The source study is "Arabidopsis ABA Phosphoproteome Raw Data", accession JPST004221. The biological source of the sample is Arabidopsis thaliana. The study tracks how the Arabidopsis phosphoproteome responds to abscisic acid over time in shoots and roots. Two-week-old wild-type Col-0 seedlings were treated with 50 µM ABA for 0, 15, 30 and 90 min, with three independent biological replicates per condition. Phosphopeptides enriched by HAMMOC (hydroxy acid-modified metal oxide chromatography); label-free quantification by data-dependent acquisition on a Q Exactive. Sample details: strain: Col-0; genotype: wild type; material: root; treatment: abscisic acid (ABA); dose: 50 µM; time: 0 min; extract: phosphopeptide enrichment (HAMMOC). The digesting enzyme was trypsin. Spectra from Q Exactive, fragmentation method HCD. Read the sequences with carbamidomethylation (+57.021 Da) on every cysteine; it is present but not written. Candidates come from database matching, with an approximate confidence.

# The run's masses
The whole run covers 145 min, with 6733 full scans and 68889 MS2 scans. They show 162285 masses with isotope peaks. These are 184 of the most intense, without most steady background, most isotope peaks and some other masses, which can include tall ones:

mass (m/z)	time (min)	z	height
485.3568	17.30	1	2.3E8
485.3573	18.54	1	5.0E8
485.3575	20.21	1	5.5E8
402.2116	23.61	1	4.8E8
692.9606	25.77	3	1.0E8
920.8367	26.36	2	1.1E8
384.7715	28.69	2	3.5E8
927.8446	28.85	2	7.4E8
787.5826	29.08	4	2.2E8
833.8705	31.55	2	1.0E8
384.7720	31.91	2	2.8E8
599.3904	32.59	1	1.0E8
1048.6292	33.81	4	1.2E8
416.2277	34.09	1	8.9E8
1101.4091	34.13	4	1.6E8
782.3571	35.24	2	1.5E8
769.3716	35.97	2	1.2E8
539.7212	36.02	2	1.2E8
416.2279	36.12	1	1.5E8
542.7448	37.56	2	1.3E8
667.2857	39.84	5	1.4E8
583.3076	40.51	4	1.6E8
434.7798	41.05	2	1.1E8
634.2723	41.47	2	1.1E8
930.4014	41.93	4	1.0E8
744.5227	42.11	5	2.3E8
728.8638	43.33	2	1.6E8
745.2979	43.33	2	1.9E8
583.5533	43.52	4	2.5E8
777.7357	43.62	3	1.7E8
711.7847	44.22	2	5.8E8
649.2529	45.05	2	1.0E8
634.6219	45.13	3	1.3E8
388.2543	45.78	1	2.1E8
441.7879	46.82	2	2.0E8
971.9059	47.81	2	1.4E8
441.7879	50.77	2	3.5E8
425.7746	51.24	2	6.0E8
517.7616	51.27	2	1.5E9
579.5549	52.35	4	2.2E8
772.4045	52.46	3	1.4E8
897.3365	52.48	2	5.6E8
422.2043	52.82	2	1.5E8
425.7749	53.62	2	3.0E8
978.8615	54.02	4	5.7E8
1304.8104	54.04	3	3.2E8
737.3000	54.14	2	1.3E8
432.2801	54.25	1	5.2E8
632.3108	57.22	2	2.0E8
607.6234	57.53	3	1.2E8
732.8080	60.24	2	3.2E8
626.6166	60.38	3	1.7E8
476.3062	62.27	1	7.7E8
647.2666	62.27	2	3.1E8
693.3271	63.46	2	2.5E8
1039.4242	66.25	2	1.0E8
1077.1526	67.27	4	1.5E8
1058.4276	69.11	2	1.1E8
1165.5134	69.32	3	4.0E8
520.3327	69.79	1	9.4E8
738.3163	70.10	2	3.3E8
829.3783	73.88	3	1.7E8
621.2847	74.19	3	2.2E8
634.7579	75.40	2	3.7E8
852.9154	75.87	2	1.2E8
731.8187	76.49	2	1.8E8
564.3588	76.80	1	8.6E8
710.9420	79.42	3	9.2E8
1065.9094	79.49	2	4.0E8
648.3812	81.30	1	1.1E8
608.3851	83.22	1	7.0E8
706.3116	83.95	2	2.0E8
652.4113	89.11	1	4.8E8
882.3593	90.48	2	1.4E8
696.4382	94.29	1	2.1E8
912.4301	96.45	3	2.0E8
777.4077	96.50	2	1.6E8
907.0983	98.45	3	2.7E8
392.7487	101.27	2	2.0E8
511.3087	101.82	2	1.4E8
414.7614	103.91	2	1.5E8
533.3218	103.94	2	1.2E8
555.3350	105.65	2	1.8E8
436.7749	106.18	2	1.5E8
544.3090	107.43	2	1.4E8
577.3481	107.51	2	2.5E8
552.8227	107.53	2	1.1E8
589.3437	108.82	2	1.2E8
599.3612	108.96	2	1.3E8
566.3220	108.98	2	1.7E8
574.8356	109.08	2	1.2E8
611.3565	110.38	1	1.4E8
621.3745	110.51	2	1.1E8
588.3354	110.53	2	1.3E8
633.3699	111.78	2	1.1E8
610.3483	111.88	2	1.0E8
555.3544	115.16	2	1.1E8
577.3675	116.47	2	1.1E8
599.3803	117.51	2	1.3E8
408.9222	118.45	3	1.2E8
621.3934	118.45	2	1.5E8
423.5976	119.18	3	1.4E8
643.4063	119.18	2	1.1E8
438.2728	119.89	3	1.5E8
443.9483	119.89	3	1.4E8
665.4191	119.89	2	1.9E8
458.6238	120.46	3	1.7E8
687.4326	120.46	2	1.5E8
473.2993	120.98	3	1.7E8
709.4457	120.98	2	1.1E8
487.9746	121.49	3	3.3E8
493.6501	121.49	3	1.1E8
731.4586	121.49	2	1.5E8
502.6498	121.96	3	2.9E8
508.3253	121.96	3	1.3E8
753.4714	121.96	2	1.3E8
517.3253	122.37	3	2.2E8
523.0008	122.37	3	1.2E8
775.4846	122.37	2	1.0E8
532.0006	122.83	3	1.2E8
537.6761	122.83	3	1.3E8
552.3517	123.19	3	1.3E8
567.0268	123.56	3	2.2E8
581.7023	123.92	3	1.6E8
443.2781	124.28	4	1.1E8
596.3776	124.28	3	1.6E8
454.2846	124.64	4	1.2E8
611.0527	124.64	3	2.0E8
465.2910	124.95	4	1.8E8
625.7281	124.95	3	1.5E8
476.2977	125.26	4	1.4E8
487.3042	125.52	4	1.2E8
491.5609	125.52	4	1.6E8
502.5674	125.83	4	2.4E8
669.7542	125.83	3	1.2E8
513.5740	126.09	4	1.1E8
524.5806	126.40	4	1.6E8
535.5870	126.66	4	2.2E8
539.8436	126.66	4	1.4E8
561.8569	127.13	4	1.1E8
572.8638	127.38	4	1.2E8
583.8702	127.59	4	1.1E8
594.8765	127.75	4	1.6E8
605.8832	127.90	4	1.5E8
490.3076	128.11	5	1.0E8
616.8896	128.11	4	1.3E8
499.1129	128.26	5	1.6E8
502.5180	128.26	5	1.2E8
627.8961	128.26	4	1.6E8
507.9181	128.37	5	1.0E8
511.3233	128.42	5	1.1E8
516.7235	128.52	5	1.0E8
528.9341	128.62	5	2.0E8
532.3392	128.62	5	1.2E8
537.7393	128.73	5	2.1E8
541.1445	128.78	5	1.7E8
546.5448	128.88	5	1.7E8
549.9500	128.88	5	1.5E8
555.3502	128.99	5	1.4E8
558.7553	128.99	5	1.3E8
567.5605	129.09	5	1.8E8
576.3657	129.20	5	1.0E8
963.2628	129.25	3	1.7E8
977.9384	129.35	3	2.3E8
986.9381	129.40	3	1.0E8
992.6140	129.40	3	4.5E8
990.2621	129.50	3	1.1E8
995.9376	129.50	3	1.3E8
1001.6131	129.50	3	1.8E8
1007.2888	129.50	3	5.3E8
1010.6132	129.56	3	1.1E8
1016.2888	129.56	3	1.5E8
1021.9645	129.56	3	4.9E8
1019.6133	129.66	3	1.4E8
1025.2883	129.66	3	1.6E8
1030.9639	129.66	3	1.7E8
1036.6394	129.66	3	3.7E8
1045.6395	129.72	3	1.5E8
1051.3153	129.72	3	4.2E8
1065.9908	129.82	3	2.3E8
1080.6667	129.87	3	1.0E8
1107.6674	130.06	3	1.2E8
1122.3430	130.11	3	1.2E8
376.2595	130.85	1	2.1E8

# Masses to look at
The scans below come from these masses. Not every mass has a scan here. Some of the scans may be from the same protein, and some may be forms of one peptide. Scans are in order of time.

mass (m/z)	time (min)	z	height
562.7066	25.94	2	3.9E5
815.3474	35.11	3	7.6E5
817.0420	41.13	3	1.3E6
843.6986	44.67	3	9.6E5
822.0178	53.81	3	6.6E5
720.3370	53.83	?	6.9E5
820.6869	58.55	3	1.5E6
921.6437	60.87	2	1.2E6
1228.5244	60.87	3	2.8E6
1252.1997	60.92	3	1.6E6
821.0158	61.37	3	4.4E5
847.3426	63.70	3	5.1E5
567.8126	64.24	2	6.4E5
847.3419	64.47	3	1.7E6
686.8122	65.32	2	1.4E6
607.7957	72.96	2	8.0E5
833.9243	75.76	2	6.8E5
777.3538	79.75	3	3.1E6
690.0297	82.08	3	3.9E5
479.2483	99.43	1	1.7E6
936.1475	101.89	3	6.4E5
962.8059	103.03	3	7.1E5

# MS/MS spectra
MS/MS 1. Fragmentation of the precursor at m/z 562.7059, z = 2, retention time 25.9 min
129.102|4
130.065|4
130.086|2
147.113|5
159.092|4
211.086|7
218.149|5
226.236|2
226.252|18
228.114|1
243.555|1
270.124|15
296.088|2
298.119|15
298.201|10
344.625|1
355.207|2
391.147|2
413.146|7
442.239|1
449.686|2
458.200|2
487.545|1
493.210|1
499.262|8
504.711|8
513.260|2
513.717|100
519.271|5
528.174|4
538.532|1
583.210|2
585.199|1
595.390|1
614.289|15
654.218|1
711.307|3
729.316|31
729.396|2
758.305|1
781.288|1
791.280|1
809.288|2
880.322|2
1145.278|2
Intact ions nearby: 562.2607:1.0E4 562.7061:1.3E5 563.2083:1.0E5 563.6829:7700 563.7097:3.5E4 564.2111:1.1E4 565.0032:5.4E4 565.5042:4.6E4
Candidate: (+42.01)-S(+79.97)WDDGSHAK
Assignment confidence: secure
Alternatives: -
Source protein: Jacalin-related lectin 34 (JAL34, O04310)
Assignments:
147.113 y1
218.149 y2
355.207 y3
442.239 y4
499.262 y5
614.289 y6
729.316 y7
458.200 y8^2
129.102 y1-H2O
130.086 y1-NH3
711.307 y7-H2O
449.686 y8-NH3^2
298.119 b2-H3PO4
413.146 b3-H3PO4
528.174 b4-H3PO4
585.199 b5-H3PO4
809.288 b7-H3PO4
880.322 b8-H3PO4
513.717 prec-H3PO4^2
159.092 immonium W

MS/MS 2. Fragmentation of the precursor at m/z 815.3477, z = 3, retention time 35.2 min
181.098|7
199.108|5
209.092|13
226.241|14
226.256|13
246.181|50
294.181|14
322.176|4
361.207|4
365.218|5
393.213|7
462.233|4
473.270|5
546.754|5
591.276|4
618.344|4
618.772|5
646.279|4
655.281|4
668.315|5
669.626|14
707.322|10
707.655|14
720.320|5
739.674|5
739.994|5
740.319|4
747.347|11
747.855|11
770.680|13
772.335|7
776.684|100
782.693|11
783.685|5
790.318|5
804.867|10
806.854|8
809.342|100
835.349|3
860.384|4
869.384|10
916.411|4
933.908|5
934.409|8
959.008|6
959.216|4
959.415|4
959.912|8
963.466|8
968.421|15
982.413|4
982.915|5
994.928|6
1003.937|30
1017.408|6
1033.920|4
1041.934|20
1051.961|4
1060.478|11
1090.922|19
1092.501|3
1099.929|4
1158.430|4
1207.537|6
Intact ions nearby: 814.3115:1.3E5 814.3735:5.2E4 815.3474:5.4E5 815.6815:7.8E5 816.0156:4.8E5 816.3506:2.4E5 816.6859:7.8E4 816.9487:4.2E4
Candidate: EPLAS(+79.97)EEDGTKDESEEKEDVK
Assignment confidence: secure
Alternatives: -
Source protein: Spliceosome associated protein-like (F17L22.120, Q9SVT1)
Assignments:
246.181 y2
361.207 y3
618.344 y5
963.466 y8
1092.501 y9
546.754 y9^2
1207.537 y10
668.315 y11^2
747.347 y13^2
804.867 y14^2
869.384 y15^2
933.908 y16^2
1017.408 y17^2
772.335 y20^3
1099.929 b19^2
860.384 y15-H2O^2
968.421 y17-H3PO4^2
1003.937 y18-H3PO4^2
1060.478 y19-H3PO4^2
209.092 b2-H2O
322.176 b3-H2O
393.213 b4-H2O
1090.922 b19-H2O^2
199.108 a2
782.693 prec-H3PO4^3
809.342 prec-H2O^3
747.855 y13^2 isotope
934.409 y16^2 isotope

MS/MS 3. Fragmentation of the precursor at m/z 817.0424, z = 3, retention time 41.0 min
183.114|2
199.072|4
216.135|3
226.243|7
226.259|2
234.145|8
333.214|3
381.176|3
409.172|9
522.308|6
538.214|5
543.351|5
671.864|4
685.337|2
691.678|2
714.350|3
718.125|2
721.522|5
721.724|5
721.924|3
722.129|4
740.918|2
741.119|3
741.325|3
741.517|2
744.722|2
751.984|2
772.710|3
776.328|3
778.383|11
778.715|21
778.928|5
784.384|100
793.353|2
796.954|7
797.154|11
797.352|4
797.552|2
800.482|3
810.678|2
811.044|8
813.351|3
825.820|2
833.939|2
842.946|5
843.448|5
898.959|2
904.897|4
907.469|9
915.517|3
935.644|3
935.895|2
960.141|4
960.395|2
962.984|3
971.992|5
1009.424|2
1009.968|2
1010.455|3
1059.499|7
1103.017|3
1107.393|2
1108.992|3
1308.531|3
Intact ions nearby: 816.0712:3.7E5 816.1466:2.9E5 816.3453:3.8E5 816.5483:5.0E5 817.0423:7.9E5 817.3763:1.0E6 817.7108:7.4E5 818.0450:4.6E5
Candidate: (-17.03)-QVS(+79.97)EEEEGRPSDKDEKPIVSK
Assignment confidence: secure
Alternatives: -
Source protein: DNA-binding bromodomain-containing protein (At3g57980, A0A1I9LTJ3)
Assignments:
234.145 y2
333.214 y3
543.351 y5
800.482 y7
915.517 y8
522.308 y9^2
671.864 y12^2
842.946 y15^2
907.469 y16^2
971.992 y17^2
1107.393 b9
216.135 y2-H2O
740.918 y13-H2O^2
833.939 y15-H2O^2
898.959 y16-NH3^2
962.984 y17-H2O^2
409.172 b4-H3PO4
538.214 b5-H3PO4
1009.424 b9-H3PO4
1308.531 b12-H3PO4
776.328 b14-H3PO4^2
904.897 b16-H3PO4^2
1009.968 b18-H3PO4^2
1059.499 b19-H3PO4^2
1103.017 b20-H3PO4^2
183.114 a2
784.384 prec-H3PO4^3
811.044 prec-H2O^3
843.448 y15^2 isotope

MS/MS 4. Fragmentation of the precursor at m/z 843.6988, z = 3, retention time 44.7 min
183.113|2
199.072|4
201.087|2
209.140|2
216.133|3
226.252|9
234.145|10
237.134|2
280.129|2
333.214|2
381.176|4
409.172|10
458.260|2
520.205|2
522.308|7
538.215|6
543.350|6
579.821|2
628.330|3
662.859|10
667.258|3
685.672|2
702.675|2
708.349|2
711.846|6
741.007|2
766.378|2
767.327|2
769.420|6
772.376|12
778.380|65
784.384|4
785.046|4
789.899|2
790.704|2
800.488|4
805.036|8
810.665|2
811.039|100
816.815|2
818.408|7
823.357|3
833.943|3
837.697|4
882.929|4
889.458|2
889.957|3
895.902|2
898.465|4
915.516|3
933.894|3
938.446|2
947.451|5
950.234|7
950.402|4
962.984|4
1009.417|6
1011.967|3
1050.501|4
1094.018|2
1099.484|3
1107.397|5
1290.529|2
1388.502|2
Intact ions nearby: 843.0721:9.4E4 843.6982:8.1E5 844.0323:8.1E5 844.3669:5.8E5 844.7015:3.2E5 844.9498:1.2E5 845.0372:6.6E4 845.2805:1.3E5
Compared with scan 3, this peptide measures about 79.97 Da heavier. Recurring here: scan 3's b9, y2, y3, y5, y7, y8 and y9^2. Shifted by that mass, divided by the ion's charge: that scan's y12^2 to 711.846, y15^2 to 882.929, y16^2 to 947.451, y17^2 to 1011.967.
Candidate: (-17.03)-QVS(+79.97)EEEEGRPS(+79.97)DKDEKPIVSK
Assignment confidence: secure
Alternatives: -
Source protein: DNA-binding bromodomain-containing protein (At3g57980, A0A1I9LTJ3)
Assignments:
234.145 y2
333.214 y3
543.350 y5
800.488 y7
915.516 y8
458.260 y8^2
522.308 y9^2
579.821 y10^2
711.846 y12^2
789.899 y13^2
818.408 y14^2
882.929 y15^2
947.451 y16^2
1011.967 y17^2
1107.397 b9
216.133 y2-H2O
662.859 y12-H3PO4^2
769.420 y14-H3PO4^2
833.943 y15-H3PO4^2
898.465 y16-H3PO4^2
938.446 y16-H2O^2
962.984 y17-H3PO4^2
280.129 b3-H3PO4
409.172 b4-H3PO4
538.215 b5-H3PO4
667.258 b6-H3PO4
1009.417 b9-H3PO4
1388.502 b12-H3PO4
1099.484 b19-H3PO4^2
183.113 a2
811.039 prec-H3PO4^3
837.697 prec-H2O^3

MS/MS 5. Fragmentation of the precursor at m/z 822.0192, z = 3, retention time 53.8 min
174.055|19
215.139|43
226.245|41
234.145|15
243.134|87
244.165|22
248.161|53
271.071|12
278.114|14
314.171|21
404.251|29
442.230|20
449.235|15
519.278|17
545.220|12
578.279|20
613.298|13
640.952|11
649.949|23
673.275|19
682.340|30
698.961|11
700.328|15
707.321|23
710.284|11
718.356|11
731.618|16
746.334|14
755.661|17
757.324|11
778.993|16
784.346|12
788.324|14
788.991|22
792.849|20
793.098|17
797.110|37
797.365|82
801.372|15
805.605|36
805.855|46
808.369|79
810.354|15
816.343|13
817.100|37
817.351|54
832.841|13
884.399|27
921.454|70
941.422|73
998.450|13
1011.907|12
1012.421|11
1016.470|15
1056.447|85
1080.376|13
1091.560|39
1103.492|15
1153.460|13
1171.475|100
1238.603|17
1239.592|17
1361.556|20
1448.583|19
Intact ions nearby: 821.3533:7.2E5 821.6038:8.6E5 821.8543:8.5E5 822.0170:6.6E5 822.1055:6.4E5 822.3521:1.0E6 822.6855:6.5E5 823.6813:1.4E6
Candidate: LEAQGNSTGGTSW(+3.99)DDGSDYDGVTK
Assignment confidence: probable
Alternatives: -
Source protein: Jacalin-related lectin 34 (JAL34, O04310)
Assignments:
248.161 y2
404.251 y4
519.278 y5
682.340 y6
797.365 y7
884.399 y8
941.422 y9
1056.447 y10
1171.475 y11
1361.556 y12
1448.583 y13
1011.907 y20^2
243.134 b2
314.171 b3
442.230 b4
613.298 b6
700.328 b7
801.372 b8
1016.470 b11
1103.492 b12
1153.460 y11-H2O
784.346 b8-NH3
998.450 b11-H2O
215.139 a2
816.343 prec-NH3^3
278.114 int(SW(+3.99))

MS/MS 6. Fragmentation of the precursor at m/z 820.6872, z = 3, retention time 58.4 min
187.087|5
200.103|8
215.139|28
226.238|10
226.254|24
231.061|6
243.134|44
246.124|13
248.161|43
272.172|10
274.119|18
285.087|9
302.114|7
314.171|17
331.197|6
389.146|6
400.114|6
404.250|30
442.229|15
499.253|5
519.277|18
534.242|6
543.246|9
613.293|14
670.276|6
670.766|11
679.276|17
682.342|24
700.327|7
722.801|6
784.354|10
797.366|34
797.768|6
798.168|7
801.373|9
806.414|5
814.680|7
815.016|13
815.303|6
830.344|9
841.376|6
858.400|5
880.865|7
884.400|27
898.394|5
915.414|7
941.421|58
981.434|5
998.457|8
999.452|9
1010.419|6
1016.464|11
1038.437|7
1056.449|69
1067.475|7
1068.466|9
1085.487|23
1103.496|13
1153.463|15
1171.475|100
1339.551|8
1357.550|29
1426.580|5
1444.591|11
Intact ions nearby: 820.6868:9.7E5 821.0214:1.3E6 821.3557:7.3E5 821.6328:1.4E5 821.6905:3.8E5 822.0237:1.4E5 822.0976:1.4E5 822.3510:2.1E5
Against scan 5, this peptide measures about 4.00 Da lighter. Shared peaks include scan 5's y4, y5, y6, y7, y8, y9, y10 and y11. Moved by the same mass: scan 5's y12 to 1357.550, y13 to 1444.591.
Candidate: LEAQGNSTGGTSWDDGSDYDGVTK
Assignment confidence: secure
Alternatives: -
Source protein: Jacalin-related lectin 34 (JAL34, O04310)
Assignments:
248.161 y2
404.250 y4
519.277 y5
682.342 y6
797.366 y7
884.400 y8
941.421 y9
1056.449 y10
1171.475 y11
1357.550 y12
679.276 y12^2
1444.591 y13
722.801 y13^2
830.344 y16^2
880.865 y17^2
243.134 b2
314.171 b3
442.229 b4
499.253 b5
613.293 b6
700.327 b7
801.373 b8
858.400 b9
915.414 b10
1016.464 b11
1103.496 b12
1038.437 y10-H2O
1153.463 y11-H2O
1339.551 y12-H2O
670.276 y12-H2O^2
670.766 y12-NH3^2
1426.580 y13-H2O
784.354 b8-NH3
841.376 b9-NH3
898.394 b10-NH3
998.457 b11-H2O
1085.487 b12-H2O
215.139 a2
814.680 prec-H2O^3
815.016 prec-NH3^3
200.103 int(AQ)
231.061 int(DD)
246.124 int(SW-CO)
274.119 int(SW)
302.114 int(WD)
389.146 int(SWD)
999.452 b11-H2O isotope

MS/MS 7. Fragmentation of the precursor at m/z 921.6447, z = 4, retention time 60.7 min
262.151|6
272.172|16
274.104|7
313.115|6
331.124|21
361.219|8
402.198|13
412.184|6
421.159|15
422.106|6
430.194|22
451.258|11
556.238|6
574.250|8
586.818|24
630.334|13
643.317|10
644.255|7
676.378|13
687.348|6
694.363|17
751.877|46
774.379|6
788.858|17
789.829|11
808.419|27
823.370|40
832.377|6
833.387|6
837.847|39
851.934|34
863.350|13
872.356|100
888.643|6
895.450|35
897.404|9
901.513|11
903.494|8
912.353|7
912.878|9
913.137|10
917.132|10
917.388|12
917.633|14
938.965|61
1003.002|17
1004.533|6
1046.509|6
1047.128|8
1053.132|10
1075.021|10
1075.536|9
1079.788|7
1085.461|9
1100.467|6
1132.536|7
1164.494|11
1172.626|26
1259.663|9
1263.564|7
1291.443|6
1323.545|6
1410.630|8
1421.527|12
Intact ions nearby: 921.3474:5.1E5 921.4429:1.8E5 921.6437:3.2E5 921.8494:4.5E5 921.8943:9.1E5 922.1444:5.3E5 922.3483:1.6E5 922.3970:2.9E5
Candidate: SDAGVGSGS(+79.97)YSGGEEDGSQSSSLDQSPATSSESLKPR
Assignment confidence: uncertain
Alternatives: SDAGVGSGSYS(+79.97)GGEEDGSQSSSLDQSPATSSESLKPR [outside chance]; SDAGVGSGSY(+79.97)SGGEEDGSQSSSLDQSPATSSESLKPR [outside chance]; SDAGVGS(+79.97)GSYSGGEEDGSQSSSLDQSPATSSESLKPR [outside chance]
Source protein: Protein PAM71-homolog, chloroplastic (PAM71-HL, Q9T0H9)
Assignments (best match):
272.172 y2
903.494 y8
1004.533 y9
1172.626 y11
586.818 y11^2
1259.663 y12
630.334 y12^2
694.363 y13^2
751.877 y14^2
808.419 y15^2
851.934 y16^2
895.450 y17^2
938.965 y18^2
1003.002 y19^2
1046.509 y20^2
1075.021 y21^2
1132.536 y22^2
1085.461 y32^3
274.104 b3
331.124 b4
430.194 b5
574.250 b7
1291.443 b14
313.115 b4-H2O
412.184 b5-H2O
556.238 b7-H2O
863.350 b10-H3PO4
402.198 a5
917.132 prec-H2O^4
917.388 prec-NH3^4
917.633 prec-NH3^4 isotope

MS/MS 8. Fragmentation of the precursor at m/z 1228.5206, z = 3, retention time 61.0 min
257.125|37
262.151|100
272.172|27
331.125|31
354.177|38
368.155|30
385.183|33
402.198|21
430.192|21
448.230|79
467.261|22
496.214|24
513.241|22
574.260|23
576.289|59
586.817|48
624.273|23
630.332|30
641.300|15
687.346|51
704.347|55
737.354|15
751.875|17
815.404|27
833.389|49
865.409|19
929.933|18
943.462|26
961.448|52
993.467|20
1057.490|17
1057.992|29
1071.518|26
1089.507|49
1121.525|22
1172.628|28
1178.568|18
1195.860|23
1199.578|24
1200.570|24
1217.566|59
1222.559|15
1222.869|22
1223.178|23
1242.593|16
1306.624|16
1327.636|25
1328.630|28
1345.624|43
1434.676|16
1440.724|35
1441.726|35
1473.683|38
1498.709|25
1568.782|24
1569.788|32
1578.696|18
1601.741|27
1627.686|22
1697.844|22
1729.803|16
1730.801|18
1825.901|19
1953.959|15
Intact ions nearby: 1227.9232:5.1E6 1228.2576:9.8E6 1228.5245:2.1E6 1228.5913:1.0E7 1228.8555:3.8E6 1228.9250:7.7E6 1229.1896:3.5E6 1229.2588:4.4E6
Candidate: SDAGVGSGS(+79.97)YSGGEEDGSQSSSLDQSPATSSESLKPR
Assignment confidence: outside chance
Alternatives: SDAGVGSGSYSGGEEDGSQSS(+79.97)SLDQSPATSSESLKPR [outside chance]; SDAGVGSGSYSGGEEDGSQS(+79.97)SSLDQSPATSSESLKPR [outside chance]; SDAGVGSGSYS(+79.97)GGEEDGSQSSSLDQSPATSSESLKPR [outside chance]
Source protein: Protein PAM71-homolog, chloroplastic (PAM71-HL, Q9T0H9), if the peptide is right
Assignments (best match):
272.172 y2
1172.628 y11
586.817 y11^2
630.332 y12^2
751.875 y14^2
1627.686 y32^2
331.125 b4
430.192 b5
1578.696 y32-H3PO4^2
402.198 a5
1195.860 prec-H3PO4^3

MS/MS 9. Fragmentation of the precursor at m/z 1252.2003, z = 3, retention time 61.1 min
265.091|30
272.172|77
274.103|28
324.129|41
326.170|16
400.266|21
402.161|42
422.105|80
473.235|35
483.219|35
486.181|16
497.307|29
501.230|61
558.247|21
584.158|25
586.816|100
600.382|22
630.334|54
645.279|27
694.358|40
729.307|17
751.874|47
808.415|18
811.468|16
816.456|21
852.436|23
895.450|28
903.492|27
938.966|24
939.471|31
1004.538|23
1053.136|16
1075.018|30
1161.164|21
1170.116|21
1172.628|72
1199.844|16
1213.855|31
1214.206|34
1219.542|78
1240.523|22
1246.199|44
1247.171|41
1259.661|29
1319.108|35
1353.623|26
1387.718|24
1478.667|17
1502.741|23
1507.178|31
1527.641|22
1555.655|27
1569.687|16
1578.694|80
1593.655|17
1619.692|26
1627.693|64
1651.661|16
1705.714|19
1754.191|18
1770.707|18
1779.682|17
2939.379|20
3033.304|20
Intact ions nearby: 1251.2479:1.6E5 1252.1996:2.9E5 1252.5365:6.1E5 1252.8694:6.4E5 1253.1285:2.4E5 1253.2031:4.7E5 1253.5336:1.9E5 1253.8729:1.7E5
Candidate: ASDAGVGSGSYS(+79.97)GGEEDGSQSSSLDQSPATSSESLKPR
Assignment confidence: favoured
Alternatives: ASDAGVGSGS(+79.97)YSGGEEDGSQSSSLDQSPATSSESLKPR [outside chance]
Source protein: Protein PAM71-homolog, chloroplastic (PAM71-HL, Q9T0H9)
Assignments (best match):
272.172 y2
400.266 y3
600.382 y5
816.456 y7
903.492 y8
1004.538 y9
1172.628 y11
586.816 y11^2
1259.661 y12
630.334 y12^2
1387.718 y13
694.358 y13^2
1502.741 y14
751.874 y14^2
808.415 y15^2
895.450 y17^2
938.966 y18^2
1075.018 y21^2
1555.655 y30^2
1627.693 y32^2
1705.714 y34^2
1161.164 y35^3
274.103 b3
402.161 b5
501.230 b6
558.247 b7
645.279 b8
1578.694 y32-H3PO4^2
483.219 b6-H2O
473.235 a6
1219.542 prec-H3PO4^3
1246.199 prec-H2O^3
939.471 y18^2 isotope

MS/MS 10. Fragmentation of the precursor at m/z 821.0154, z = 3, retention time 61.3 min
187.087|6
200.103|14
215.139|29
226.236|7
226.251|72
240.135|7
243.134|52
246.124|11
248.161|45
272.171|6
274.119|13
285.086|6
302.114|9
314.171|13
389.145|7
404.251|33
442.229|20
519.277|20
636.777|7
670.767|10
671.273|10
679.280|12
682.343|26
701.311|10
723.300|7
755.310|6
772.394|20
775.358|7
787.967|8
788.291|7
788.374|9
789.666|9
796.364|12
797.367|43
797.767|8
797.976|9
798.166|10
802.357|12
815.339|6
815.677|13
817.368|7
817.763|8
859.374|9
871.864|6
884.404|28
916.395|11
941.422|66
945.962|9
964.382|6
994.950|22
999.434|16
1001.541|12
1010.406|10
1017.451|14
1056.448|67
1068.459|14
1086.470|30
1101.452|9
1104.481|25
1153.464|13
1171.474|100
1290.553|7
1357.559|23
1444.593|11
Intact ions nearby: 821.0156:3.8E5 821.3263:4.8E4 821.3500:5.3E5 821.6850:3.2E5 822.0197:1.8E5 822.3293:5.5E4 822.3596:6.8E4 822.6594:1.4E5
Relative to scan 6, the neutral mass is about 0.98 Da heavier. Recurring here: that scan's y7, y8, y9, y10, y11, y12, y12^2 and y13. Shifted by that mass: scan 6's b7 to 701.311, b8 to 802.357, b9 to 859.374, b10 to 916.395, b11 to 1017.451.
Candidate: LEAQGN(+0.98)STGGTSWDDGSDYDGVTK
Assignment confidence: probable
Alternatives: -
Source protein: Jacalin-related lectin 34 (JAL34, O04310)
Assignments:
248.161 y2
404.251 y4
519.277 y5
682.343 y6
797.367 y7
884.404 y8
941.422 y9
1056.448 y10
1171.474 y11
1357.559 y12
679.280 y12^2
1444.593 y13
1010.406 y20^2
243.134 b2
314.171 b3
442.229 b4
701.311 b7
802.357 b8
859.374 b9
916.395 b10
1017.451 b11
1104.481 b12
1290.553 b13
1153.464 y11-H2O
670.767 y12-NH3^2
871.864 y17-H2O^2
999.434 b11-H2O
1086.470 b12-H2O
215.139 a2
815.339 prec-NH3^3
200.103 int(AQ)
246.124 int(SW-CO)
274.119 int(SW)
302.114 int(WD)
389.145 int(SWD)
671.273 y12-NH3^2 isotope
815.677 prec-NH3^3 isotope

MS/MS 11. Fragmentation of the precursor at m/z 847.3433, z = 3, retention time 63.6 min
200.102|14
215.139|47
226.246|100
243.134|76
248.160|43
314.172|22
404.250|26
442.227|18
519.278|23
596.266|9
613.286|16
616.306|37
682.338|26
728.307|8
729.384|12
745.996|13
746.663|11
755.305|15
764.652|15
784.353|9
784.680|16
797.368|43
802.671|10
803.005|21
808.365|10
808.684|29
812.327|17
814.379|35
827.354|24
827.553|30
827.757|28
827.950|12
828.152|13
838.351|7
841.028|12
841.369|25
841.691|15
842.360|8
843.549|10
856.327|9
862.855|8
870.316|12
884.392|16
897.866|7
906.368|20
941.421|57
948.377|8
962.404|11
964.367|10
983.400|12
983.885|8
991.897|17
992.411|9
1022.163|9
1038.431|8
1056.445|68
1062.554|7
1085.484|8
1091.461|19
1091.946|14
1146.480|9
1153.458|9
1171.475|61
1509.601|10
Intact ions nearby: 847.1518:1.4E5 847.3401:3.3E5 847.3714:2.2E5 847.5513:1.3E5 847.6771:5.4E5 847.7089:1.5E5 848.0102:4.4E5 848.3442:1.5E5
Candidate: LEAQGNSTGGTS(+79.97)WDDGSDYDGVTK
Assignment confidence: uncertain
Alternatives: LEAQGNSTGGT(+79.97)SWDDGSDYDGVTK [outside chance]; LEAQGNST(+79.97)GGTSWDDGSDYDGVTK [outside chance]; LEAQGNS(+79.97)TGGTSWDDGSDYDGVTK [outside chance]
Source protein: Jacalin-related lectin 34 (JAL34, O04310)
Assignments (best match):
248.160 y2
404.250 y4
519.278 y5
682.338 y6
797.368 y7
884.392 y8
941.421 y9
1056.445 y10
1171.475 y11
870.316 y16^2
964.367 y18^2
243.134 b2
314.172 b3
442.227 b4
613.286 b6
1038.431 y10-H2O
1153.458 y11-H2O
596.266 b6-NH3
784.353 b8-NH3
841.369 b9-NH3
1085.484 b12-H3PO4
215.139 a2
200.102 int(AQ)

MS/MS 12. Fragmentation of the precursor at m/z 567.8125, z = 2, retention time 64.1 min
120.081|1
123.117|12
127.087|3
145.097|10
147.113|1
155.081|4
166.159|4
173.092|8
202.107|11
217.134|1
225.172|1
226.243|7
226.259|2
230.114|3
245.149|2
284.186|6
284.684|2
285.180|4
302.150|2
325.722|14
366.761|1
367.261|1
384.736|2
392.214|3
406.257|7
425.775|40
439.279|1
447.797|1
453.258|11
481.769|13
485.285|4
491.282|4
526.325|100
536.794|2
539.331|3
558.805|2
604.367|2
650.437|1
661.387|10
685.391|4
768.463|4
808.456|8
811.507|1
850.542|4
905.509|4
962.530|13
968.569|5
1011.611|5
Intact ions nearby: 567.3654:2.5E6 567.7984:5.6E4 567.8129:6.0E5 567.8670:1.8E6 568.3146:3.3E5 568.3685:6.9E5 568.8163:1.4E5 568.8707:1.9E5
Candidate: TAGPFGIVSGTK
Assignment confidence: secure
Alternatives: -
Source protein: Jacalin-related lectin 34 (JAL34, O04310)
Assignments:
147.113 y1
392.214 y4
491.282 y5
604.367 y6
661.387 y7
808.456 y8
905.509 y9
453.258 y9^2
962.530 y10
481.769 y10^2
173.092 b2
230.114 b3
155.081 b2-H2O
145.097 a2
558.805 prec-H2O^2
302.150 int(GPF)
120.081 immonium F

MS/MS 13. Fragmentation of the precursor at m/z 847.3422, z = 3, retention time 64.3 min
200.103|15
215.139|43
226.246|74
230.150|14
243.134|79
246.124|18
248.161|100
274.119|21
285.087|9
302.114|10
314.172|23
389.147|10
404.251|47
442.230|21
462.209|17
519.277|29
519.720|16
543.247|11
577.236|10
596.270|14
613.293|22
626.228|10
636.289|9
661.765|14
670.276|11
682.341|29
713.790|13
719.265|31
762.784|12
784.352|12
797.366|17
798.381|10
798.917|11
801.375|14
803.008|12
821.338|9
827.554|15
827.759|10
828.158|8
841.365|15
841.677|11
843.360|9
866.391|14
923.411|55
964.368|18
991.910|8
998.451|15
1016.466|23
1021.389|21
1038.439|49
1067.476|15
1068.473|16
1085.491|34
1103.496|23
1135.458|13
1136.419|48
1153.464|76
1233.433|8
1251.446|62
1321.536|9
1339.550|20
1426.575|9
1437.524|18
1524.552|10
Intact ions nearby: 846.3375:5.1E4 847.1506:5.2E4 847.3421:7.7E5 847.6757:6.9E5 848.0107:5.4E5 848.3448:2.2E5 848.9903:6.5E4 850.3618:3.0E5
Compared with scan 6, this peptide measures about 79.97 Da heavier. The peaks in common include scan 6's b8, b11, b12, y2, y4, y5, y6 and y7. Moved by the same mass: that scan's y8 to 964.368, y9 to 1021.389, y10 to 1136.419, y11 to 1251.446, y12 to 1437.524.
Candidate: LEAQGNSTGGTSWDDGS(+79.97)DYDGVTK
Assignment confidence: secure
Alternatives: -
Source protein: Jacalin-related lectin 34 (JAL34, O04310)
Assignments:
248.161 y2
404.251 y4
519.277 y5
682.341 y6
797.366 y7
964.368 y8
1021.389 y9
1136.419 y10
1251.446 y11
626.228 y11^2
1437.524 y12
719.265 y12^2
1524.552 y13
762.784 y13^2
243.134 b2
314.172 b3
442.230 b4
613.293 b6
801.375 b8
1016.466 b11
1103.496 b12
230.150 y2-H2O
866.391 y8-H3PO4
923.411 y9-H3PO4
462.209 y9-H3PO4^2
1038.439 y10-H3PO4
519.720 y10-H3PO4^2
1153.464 y11-H3PO4
1233.433 y11-H2O
577.236 y11-H3PO4^2
1339.550 y12-H3PO4
670.276 y12-H3PO4^2
1426.575 y13-H3PO4
713.790 y13-H3PO4^2
821.338 y16-H3PO4^2
596.270 b6-NH3
784.352 b8-NH3
841.365 b9-NH3
998.451 b11-H2O
1085.491 b12-H2O
215.139 a2
200.103 int(AQ)
246.124 int(SW-CO)
274.119 int(SW)
302.114 int(WD)
389.147 int(SWD)

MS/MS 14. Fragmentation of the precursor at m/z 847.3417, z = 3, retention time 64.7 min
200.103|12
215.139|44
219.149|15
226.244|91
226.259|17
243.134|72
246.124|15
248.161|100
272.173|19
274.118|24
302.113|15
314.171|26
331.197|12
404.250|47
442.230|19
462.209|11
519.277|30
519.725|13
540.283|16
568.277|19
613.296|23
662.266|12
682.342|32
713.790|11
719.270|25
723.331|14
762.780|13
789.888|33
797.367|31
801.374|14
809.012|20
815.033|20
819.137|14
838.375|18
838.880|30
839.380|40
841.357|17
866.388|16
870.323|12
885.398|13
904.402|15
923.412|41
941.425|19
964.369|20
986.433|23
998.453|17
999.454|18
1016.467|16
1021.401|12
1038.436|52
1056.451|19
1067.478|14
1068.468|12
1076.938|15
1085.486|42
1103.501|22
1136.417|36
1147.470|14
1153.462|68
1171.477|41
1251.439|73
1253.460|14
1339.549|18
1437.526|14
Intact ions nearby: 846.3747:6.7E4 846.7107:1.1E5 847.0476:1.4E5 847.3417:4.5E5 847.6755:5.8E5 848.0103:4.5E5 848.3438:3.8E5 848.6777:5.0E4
Same precursor as scan 13 and at about the same time. The peaks in common include that scan's y6, y7, y8, y10, y11, y12, y12^2 and y13^2.
Candidate: LEAQGNSTGGTSWDDGS(+79.97)DYDGVTK
Assignment confidence: secure
Alternatives: -
Source protein: Jacalin-related lectin 34 (JAL34, O04310)
Assignments:
248.161 y2
404.250 y4
519.277 y5
682.342 y6
797.367 y7
964.369 y8
1136.417 y10
1251.439 y11
1437.526 y12
719.270 y12^2
762.780 y13^2
870.323 y16^2
243.134 b2
314.171 b3
442.230 b4
613.296 b6
801.374 b8
1016.467 b11
1103.501 b12
866.388 y8-H3PO4
923.412 y9-H3PO4
462.209 y9-H3PO4^2
1038.436 y10-H3PO4
519.725 y10-H3PO4^2
1153.462 y11-H3PO4
1339.549 y12-H3PO4
713.790 y13-H3PO4^2
998.453 b11-H2O
1085.486 b12-H2O
215.139 a2
200.103 int(AQ)
246.124 int(SW-CO)
274.118 int(SW)
302.113 int(WD)
999.454 b11-H2O isotope

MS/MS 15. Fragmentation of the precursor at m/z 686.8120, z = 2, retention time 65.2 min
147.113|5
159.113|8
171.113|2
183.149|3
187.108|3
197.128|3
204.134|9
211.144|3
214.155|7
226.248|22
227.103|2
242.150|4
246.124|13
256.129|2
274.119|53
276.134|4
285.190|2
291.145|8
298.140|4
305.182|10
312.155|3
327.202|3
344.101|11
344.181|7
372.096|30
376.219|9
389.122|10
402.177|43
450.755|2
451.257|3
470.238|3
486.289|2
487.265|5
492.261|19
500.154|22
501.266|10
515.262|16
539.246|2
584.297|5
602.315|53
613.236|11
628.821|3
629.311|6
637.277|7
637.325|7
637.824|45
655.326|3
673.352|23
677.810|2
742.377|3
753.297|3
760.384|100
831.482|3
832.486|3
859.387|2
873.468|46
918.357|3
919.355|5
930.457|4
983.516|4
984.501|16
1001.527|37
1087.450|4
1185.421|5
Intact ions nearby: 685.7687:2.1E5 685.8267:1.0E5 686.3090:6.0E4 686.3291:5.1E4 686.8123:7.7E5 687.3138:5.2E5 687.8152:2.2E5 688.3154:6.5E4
Candidate: S(+79.97)GFQISAPEATGK
Assignment confidence: secure
Alternatives: -
Source protein: Jacalin-related lectin 34 (JAL34, O04310)
Assignments:
147.113 y1
204.134 y2
305.182 y3
376.219 y4
602.315 y6
673.352 y7
760.384 y8
873.468 y9
1001.527 y10
501.266 y10^2
372.096 b3
500.154 b4
613.236 b5
187.108 y2-NH3
742.377 y8-H2O
983.516 y10-H2O
984.501 y10-NH3
492.261 y10-H2O^2
274.119 b3-H3PO4
402.177 b4-H3PO4
515.262 b5-H3PO4
753.297 b7-H2O
344.101 a3
637.824 prec-H3PO4^2
677.810 prec-H2O^2
214.155 int(QI-CO)
227.103 int(PE)
242.150 int(QI)
256.129 int(SAP)
276.134 int(FQ)
298.140 int(APE)

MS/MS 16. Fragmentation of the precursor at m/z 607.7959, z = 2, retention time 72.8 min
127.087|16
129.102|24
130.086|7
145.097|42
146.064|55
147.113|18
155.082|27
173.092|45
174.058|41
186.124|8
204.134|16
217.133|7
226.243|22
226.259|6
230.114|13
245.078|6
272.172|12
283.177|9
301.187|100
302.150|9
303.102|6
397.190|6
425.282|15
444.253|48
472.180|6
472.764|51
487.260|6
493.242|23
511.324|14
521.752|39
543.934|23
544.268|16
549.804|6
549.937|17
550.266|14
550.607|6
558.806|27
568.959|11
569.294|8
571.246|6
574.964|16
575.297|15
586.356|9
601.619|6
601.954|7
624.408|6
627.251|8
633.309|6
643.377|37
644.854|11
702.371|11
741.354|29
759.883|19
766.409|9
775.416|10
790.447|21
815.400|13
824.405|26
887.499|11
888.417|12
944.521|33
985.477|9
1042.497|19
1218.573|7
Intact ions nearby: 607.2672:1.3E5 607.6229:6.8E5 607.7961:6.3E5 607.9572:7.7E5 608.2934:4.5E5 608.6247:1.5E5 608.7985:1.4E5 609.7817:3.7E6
Compared with scan 12, the neutral mass is about 79.97 Da heavier. The peaks in common include scan 12's b2, b3 and y1. Moved by the same mass: scan 12's y4 to 472.180, y5 to 571.246, y7 to 741.354, y8 to 888.417, y9 to 985.477.
Candidate: TAGPFGIVS(+79.97)GTK
Assignment confidence: favoured
Alternatives: TAGPFGIVSGT(+79.97)K [outside chance]
Source protein: Jacalin-related lectin 34 (JAL34, O04310)
Assignments (best match):
147.113 y1
472.180 y4
571.246 y5
741.354 y7
888.417 y8
985.477 y9
493.242 y9^2
1042.497 y10
521.752 y10^2
173.092 b2
230.114 b3
129.102 y1-H2O
130.086 y1-NH3
586.356 y6-H3PO4
643.377 y7-H3PO4
790.447 y8-H3PO4
887.499 y9-H3PO4
444.253 y9-H3PO4^2
944.521 y10-H3PO4
472.764 y10-H3PO4^2
155.082 b2-H2O
145.097 a2
558.806 prec-H3PO4^2
302.150 int(GPF)

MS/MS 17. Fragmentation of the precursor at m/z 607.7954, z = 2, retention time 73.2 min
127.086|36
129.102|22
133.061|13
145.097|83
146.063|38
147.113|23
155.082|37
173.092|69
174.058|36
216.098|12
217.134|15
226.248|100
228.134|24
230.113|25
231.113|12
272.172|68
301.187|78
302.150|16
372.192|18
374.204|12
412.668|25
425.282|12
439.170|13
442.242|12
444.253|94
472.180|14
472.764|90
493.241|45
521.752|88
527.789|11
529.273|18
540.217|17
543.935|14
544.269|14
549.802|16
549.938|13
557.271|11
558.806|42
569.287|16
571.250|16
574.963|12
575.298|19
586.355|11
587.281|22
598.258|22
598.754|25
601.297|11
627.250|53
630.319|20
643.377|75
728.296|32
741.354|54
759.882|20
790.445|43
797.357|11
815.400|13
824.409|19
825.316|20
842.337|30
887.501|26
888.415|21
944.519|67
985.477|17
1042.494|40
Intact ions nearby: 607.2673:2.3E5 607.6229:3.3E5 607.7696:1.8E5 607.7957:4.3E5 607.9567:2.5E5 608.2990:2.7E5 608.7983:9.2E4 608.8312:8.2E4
Relative to scan 12, the neutral mass is about 79.97 Da heavier. Shared peaks include scan 12's b2, b3 and y1. Shifted by that mass: that scan's y4 to 472.180, y5 to 571.250, y7 to 741.354, y8 to 888.415, y9 to 985.477.
Candidate: TAGPFGIVSGT(+79.97)K
Assignment confidence: uncertain
Alternatives: TAGPFGIVS(+79.97)GTK [uncertain]
Source protein: Jacalin-related lectin 34 (JAL34, O04310)
Assignments (best match):
147.113 y1
472.180 y4
571.250 y5
741.354 y7
888.415 y8
985.477 y9
493.241 y9^2
1042.494 y10
521.752 y10^2
557.271 y11^2
173.092 b2
230.113 b3
129.102 y1-H2O
374.204 y4-H3PO4
586.355 y6-H3PO4
643.377 y7-H3PO4
790.445 y8-H3PO4
887.501 y9-H3PO4
444.253 y9-H3PO4^2
944.519 y10-H3PO4
472.764 y10-H3PO4^2
155.082 b2-H2O
145.097 a2
558.806 prec-H3PO4^2
302.150 int(GPF)

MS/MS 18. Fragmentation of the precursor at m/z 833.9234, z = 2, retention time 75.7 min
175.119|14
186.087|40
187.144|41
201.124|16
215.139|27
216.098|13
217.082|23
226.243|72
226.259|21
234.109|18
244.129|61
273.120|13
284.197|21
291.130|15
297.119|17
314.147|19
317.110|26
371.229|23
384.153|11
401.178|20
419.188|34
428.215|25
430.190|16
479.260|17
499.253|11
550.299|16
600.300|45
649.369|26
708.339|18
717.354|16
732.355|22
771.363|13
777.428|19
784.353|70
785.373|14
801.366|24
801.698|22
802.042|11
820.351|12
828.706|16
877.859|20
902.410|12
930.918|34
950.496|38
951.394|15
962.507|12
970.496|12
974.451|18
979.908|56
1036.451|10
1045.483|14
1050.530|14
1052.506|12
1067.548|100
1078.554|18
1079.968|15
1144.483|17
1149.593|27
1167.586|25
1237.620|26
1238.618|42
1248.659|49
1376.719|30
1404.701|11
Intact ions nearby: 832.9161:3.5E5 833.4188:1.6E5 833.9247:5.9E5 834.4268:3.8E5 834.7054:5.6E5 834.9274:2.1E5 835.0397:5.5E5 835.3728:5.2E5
Candidate: GLISGGDPPGVQAVQGQS
Assignment confidence: secure
Alternatives: -
Source protein: hypothetical protein (AT9943_LOCUS8707, A0A7G2EDV1)
Assignments:
234.109 y2
291.130 y3
419.188 y4
717.354 y7
970.496 y10
1067.548 y11
284.197 b3
371.229 b4
600.300 b7
950.496 b11
1078.554 b12
1149.593 b13
1248.659 b14
1376.719 b15
216.098 y2-H2O
217.082 y2-NH3
273.120 y3-H2O
401.178 y4-H2O
1050.530 y11-NH3
314.147 int(QGQ)
317.110 int(SGGD)
479.260 int(PPGVQ)
550.299 int(PPGVQA)

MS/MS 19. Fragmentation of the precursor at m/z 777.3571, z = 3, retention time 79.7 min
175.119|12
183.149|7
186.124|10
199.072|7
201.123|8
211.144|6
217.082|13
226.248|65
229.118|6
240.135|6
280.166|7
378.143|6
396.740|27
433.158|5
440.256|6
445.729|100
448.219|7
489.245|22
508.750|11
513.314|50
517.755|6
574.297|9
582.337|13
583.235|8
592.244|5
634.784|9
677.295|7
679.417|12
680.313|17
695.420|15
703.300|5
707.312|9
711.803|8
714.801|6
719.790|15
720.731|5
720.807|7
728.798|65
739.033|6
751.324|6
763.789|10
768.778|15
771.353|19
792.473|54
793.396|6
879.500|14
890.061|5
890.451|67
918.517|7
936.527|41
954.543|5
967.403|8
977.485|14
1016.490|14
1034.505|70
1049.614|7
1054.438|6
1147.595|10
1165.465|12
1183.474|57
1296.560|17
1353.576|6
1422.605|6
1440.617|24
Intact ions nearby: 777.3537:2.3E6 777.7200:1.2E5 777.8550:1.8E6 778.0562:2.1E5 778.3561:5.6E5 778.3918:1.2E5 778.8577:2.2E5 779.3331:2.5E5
Candidate: GKDFSTDTDSEIGSPLS(+79.97)PQLR
Assignment confidence: secure
Alternatives: -
Source protein: Vacuolar ATPase assembly protein VMA22 (At1g20770, Q9LM77)
Assignments:
175.119 y1
513.314 y4
680.313 y5
793.396 y6
890.451 y7
445.729 y7^2
977.485 y8
489.245 y8^2
1034.505 y9
517.755 y9^2
1147.595 y10
574.297 y10^2
186.124 b2
448.219 b4
751.324 b7
967.403 b9
1054.438 b10
1183.474 b11
592.244 b11^2
1296.560 b12
1353.576 b13
677.295 b13^2
1440.617 b14
720.807 b14^2
582.337 y5-H3PO4
695.420 y6-H3PO4
792.473 y7-H3PO4
396.740 y7-H3PO4^2
879.500 y8-H3PO4
440.256 y8-H3PO4^2
936.527 y9-H3PO4
1016.490 y9-H2O
508.750 y9-H2O^2
1049.614 y10-H3PO4
1165.465 b11-H2O
583.235 b11-H2O^2
1422.605 b14-H2O
711.803 b14-H2O^2
771.353 prec-H2O^3
183.149 int(PL-CO)
199.072 int(TD-H2O)
211.144 int(PL)
217.082 int(TD)
378.143 int(PLS(+79.97))
433.158 int(TDTD)

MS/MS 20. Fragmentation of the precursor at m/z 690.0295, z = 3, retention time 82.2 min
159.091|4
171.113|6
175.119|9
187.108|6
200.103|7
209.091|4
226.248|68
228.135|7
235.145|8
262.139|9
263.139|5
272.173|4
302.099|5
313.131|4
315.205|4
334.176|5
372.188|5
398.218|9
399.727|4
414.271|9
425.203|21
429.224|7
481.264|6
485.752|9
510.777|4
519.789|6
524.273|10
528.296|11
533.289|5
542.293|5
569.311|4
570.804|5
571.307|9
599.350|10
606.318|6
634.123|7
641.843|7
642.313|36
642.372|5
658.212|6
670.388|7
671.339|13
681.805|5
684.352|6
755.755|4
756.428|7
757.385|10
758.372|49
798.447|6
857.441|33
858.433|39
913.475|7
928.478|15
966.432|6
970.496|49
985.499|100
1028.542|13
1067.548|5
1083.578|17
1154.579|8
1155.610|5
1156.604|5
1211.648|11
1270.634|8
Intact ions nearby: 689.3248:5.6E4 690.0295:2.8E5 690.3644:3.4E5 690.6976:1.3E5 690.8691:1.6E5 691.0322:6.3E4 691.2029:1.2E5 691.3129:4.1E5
Candidate: KVSVGQAQDGIGAVSFVYDK
Assignment confidence: secure
Alternatives: -
Source protein: Jacalin-related lectin 34 (JAL34, O04310)
Assignments:
262.139 y2
425.203 y3
524.273 y4
671.339 y5
758.372 y6
857.441 y7
429.224 y7^2
928.478 y8
985.499 y9
1155.610 y11
1270.634 y12
315.205 b3
414.271 b4
599.350 b6
670.388 b7
798.447 b8
399.727 b8^2
913.475 b9
970.496 b10
485.752 b10^2
1083.578 b11
542.293 b11^2
570.804 b12^2
1211.648 b13
606.318 b13^2
533.289 b11-H2O^2
684.352 prec-NH3^3
171.113 int(GI)
187.108 int(VS)
200.103 int(QA)
228.135 int(GIG)
235.145 int(VY-CO)
263.139 int(VY)
334.176 int(VSF)
372.188 int(SVGQ)
1156.604 y11 isotope

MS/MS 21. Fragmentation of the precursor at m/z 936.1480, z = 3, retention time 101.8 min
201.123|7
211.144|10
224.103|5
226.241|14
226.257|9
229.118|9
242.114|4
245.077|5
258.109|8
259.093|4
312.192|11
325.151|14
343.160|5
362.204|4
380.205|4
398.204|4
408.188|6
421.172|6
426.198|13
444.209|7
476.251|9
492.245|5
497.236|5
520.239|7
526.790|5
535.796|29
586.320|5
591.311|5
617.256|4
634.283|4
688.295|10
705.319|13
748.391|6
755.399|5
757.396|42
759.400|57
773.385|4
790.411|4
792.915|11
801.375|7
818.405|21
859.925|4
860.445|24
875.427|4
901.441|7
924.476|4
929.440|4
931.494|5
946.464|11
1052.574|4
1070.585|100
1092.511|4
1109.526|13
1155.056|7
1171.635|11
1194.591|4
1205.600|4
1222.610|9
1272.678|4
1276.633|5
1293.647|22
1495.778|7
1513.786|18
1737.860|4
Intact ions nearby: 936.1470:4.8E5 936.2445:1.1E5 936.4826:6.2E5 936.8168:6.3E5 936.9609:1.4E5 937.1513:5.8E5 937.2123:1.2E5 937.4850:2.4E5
Candidate: AGEYVNAIGAYLAPSGTTPLTPATQSQK
Assignment confidence: secure
Alternatives: -
Source protein: Jacalin-related lectin 34 (JAL34, O04310)
Assignments:
362.204 y3
591.311 y5
759.400 y7
380.205 y7^2
860.445 y8
1070.585 y10
535.796 y10^2
1171.635 y11
586.320 y11^2
1272.678 y12
1513.786 y15
757.396 y15^2
792.915 y16^2
258.109 b3
421.172 b4
520.239 b5
634.283 b6
705.319 b7
818.405 b8
875.427 b9
946.464 b10
1109.526 b11
1222.610 b12
1293.647 b13
1052.574 y10-H2O
526.790 y10-H2O^2
1495.778 y15-H2O
748.391 y15-H2O^2
617.256 b6-NH3
688.295 b7-NH3
801.375 b8-NH3
929.440 b10-NH3
492.245 a5
790.411 a8
211.144 int(PL)
224.103 int(PSG-H2O)
242.114 int(PSG)
312.192 int(TPL)
343.160 int(PSGT)
398.204 int(PATQ)
444.209 int(PSGTT)

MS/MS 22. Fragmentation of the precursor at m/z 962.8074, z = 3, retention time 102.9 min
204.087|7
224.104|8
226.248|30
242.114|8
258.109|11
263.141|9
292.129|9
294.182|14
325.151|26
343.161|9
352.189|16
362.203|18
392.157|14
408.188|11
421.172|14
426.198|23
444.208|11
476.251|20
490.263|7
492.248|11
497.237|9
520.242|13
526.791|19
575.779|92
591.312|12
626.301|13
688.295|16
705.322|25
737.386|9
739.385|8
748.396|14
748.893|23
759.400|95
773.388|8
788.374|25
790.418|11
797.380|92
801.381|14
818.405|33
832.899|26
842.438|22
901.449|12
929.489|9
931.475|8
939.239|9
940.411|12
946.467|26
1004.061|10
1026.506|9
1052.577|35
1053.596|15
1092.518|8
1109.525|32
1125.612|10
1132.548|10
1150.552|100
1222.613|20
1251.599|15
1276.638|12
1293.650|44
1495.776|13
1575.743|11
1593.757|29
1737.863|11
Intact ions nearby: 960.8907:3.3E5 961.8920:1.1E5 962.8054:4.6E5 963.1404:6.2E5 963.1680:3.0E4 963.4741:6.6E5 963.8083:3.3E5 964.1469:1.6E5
Relative to scan 21, this peptide measures about 79.98 Da heavier. Recurring here: scan 21's b8, b10, b11, b12, b13, y3, y5 and y7. Shifted by that mass, divided by the ion's charge: scan 21's y8 to 940.411, y10 to 1150.552, y10^2 to 575.779, y11 to 1251.599, y11^2 to 626.301.
Candidate: AGEYVNAIGAYLAPSGTTPLT(+79.97)PATQSQK
Assignment confidence: secure
Alternatives: -
Source protein: Jacalin-related lectin 34 (JAL34, O04310)
Assignments:
362.203 y3
490.263 y4
591.312 y5
759.400 y7
940.411 y8
1150.552 y10
575.779 y10^2
1251.599 y11
626.301 y11^2
1593.757 y15
797.380 y15^2
832.899 y16^2
258.109 b3
421.172 b4
520.242 b5
705.322 b7
818.405 b8
946.467 b10
1109.525 b11
1222.613 b12
1293.650 b13
842.438 y8-H3PO4
1052.577 y10-H3PO4
1132.548 y10-H2O
526.791 y10-H3PO4^2
1495.776 y15-H3PO4
1575.743 y15-H2O
748.396 y15-H3PO4^2
788.374 y15-H2O^2
688.295 b7-NH3
801.381 b8-NH3
492.248 a5
224.104 int(PSG-H2O)
242.114 int(PSG)
263.141 int(YV)
292.129 int(GAY)
343.161 int(PSGT)
392.157 int(PLT(+79.97))
444.208 int(PSGTT)
748.893 y15-H3PO4^2 isotope

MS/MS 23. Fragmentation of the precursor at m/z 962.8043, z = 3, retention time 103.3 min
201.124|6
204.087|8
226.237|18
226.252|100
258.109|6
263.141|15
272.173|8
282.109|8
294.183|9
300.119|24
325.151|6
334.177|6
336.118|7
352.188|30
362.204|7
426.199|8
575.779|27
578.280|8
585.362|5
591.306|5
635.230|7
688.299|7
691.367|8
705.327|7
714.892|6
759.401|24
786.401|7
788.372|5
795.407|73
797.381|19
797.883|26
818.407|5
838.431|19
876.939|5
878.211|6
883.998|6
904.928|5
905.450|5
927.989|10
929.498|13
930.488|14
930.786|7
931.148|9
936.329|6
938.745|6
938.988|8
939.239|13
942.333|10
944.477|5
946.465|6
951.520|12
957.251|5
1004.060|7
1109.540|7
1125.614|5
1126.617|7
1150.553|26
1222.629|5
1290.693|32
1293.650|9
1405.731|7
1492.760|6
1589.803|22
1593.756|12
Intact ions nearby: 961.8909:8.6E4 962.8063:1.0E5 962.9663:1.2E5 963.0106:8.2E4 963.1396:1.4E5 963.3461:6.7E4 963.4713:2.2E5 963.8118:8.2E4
The same precursor as scan 22 and at about the same time. Recurring here: scan 22's b13, y3, y5, y7, y10, y10^2, y15 and y15^2.
Candidate: AGEYVNAIGAYLAPSGTTPLT(+79.97)PATQSQK
Assignment confidence: probable
Alternatives: -
Source protein: Jacalin-related lectin 34 (JAL34, O04310)
Assignments:
362.204 y3
591.306 y5
759.401 y7
1150.553 y10
575.779 y10^2
1593.756 y15
797.381 y15^2
258.109 b3
705.327 b7
818.407 b8
946.465 b10
1293.650 b13
788.372 y15-H2O^2
688.299 b7-NH3
797.883 y15^2 isotope

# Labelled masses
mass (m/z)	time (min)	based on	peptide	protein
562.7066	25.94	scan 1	(+42.01)-S(+79.97)WDDGSHAK	JAL34
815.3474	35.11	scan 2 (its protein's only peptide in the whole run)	EPLAS(+79.97)EEDGTKDESEEKEDVK	F17L22.120 (rests on one peptide)
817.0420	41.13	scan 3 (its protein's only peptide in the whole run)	(-17.03)-QVS(+79.97)EEEEGRPSDKDEKPIVSK	DNA-binding bromodomain-containing protein (A0A1I9LTJ3) (rests on one peptide)
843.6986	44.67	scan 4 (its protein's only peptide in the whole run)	(-17.03)-QVS(+79.97)EEEEGRPS(+79.97)DKDEKPIVSK	DNA-binding bromodomain-containing protein (A0A1I9LTJ3) (rests on one peptide)
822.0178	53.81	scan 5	LEAQGNSTGGTSW(+3.99)DDGSDYDGVTK	JAL34
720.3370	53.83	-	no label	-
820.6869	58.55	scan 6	LEAQGNSTGGTSWDDGSDYDGVTK	JAL34
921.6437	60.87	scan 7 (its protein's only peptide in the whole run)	SDAGVGSGS(+79.97)YSGGEEDGSQSSSLDQSPATSSESLKPR (site uncertain)	PAM71-HL (rests on one peptide)
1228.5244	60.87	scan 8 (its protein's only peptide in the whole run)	SDAGVGSGS(+79.97)YSGGEEDGSQSSSLDQSPATSSESLKPR (only a guess)	PAM71-HL, if the peptide is right (rests on one peptide)
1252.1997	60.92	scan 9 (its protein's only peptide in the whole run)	ASDAGVGSGSYS(+79.97)GGEEDGSQSSSLDQSPATSSESLKPR (site uncertain)	PAM71-HL (rests on one peptide)
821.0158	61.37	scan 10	LEAQGN(+0.98)STGGTSWDDGSDYDGVTK	JAL34
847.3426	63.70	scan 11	LEAQGNSTGGTS(+79.97)WDDGSDYDGVTK (site uncertain)	JAL34
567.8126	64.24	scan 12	TAGPFGIVSGTK	JAL34
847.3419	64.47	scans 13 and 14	LEAQGNSTGGTSWDDGS(+79.97)DYDGVTK	JAL34
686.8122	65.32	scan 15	S(+79.97)GFQISAPEATGK	JAL34
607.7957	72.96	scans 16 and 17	TAGPFGIVS(+79.97)GTK (site uncertain)	JAL34
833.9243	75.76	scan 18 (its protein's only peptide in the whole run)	GLISGGDPPGVQAVQGQS	hypothetical protein (A0A7G2EDV1) (rests on one peptide)
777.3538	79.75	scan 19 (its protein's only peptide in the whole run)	GKDFSTDTDSEIGSPLS(+79.97)PQLR	Vacuolar ATPase assembly protein VMA22 (Q9LM77) (rests on one peptide)
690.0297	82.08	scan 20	KVSVGQAQDGIGAVSFVYDK	JAL34
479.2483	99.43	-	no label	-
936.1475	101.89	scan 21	AGEYVNAIGAYLAPSGTTPLTPATQSQK	JAL34
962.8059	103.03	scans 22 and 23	AGEYVNAIGAYLAPSGTTPLT(+79.97)PATQSQK	JAL34

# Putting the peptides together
- Scans 1, 5, 6, 10, 11, 12, 13, 14, 15, 16, 17, 20, 21, 22 and 23: 6 peptides of Jacalin-related lectin 34 (JAL34, O04310). These scans cover residues 2-10, 93-105, 255-278, 507-518, 535-562 and 584-603 of its 705 residues.
- Scans 7 and 9: 2 peptides of Protein PAM71-homolog, chloroplastic (PAM71-HL, Q9T0H9). These scans cover residues 67-104 of its 359 residues. Scan 8 may belong here too.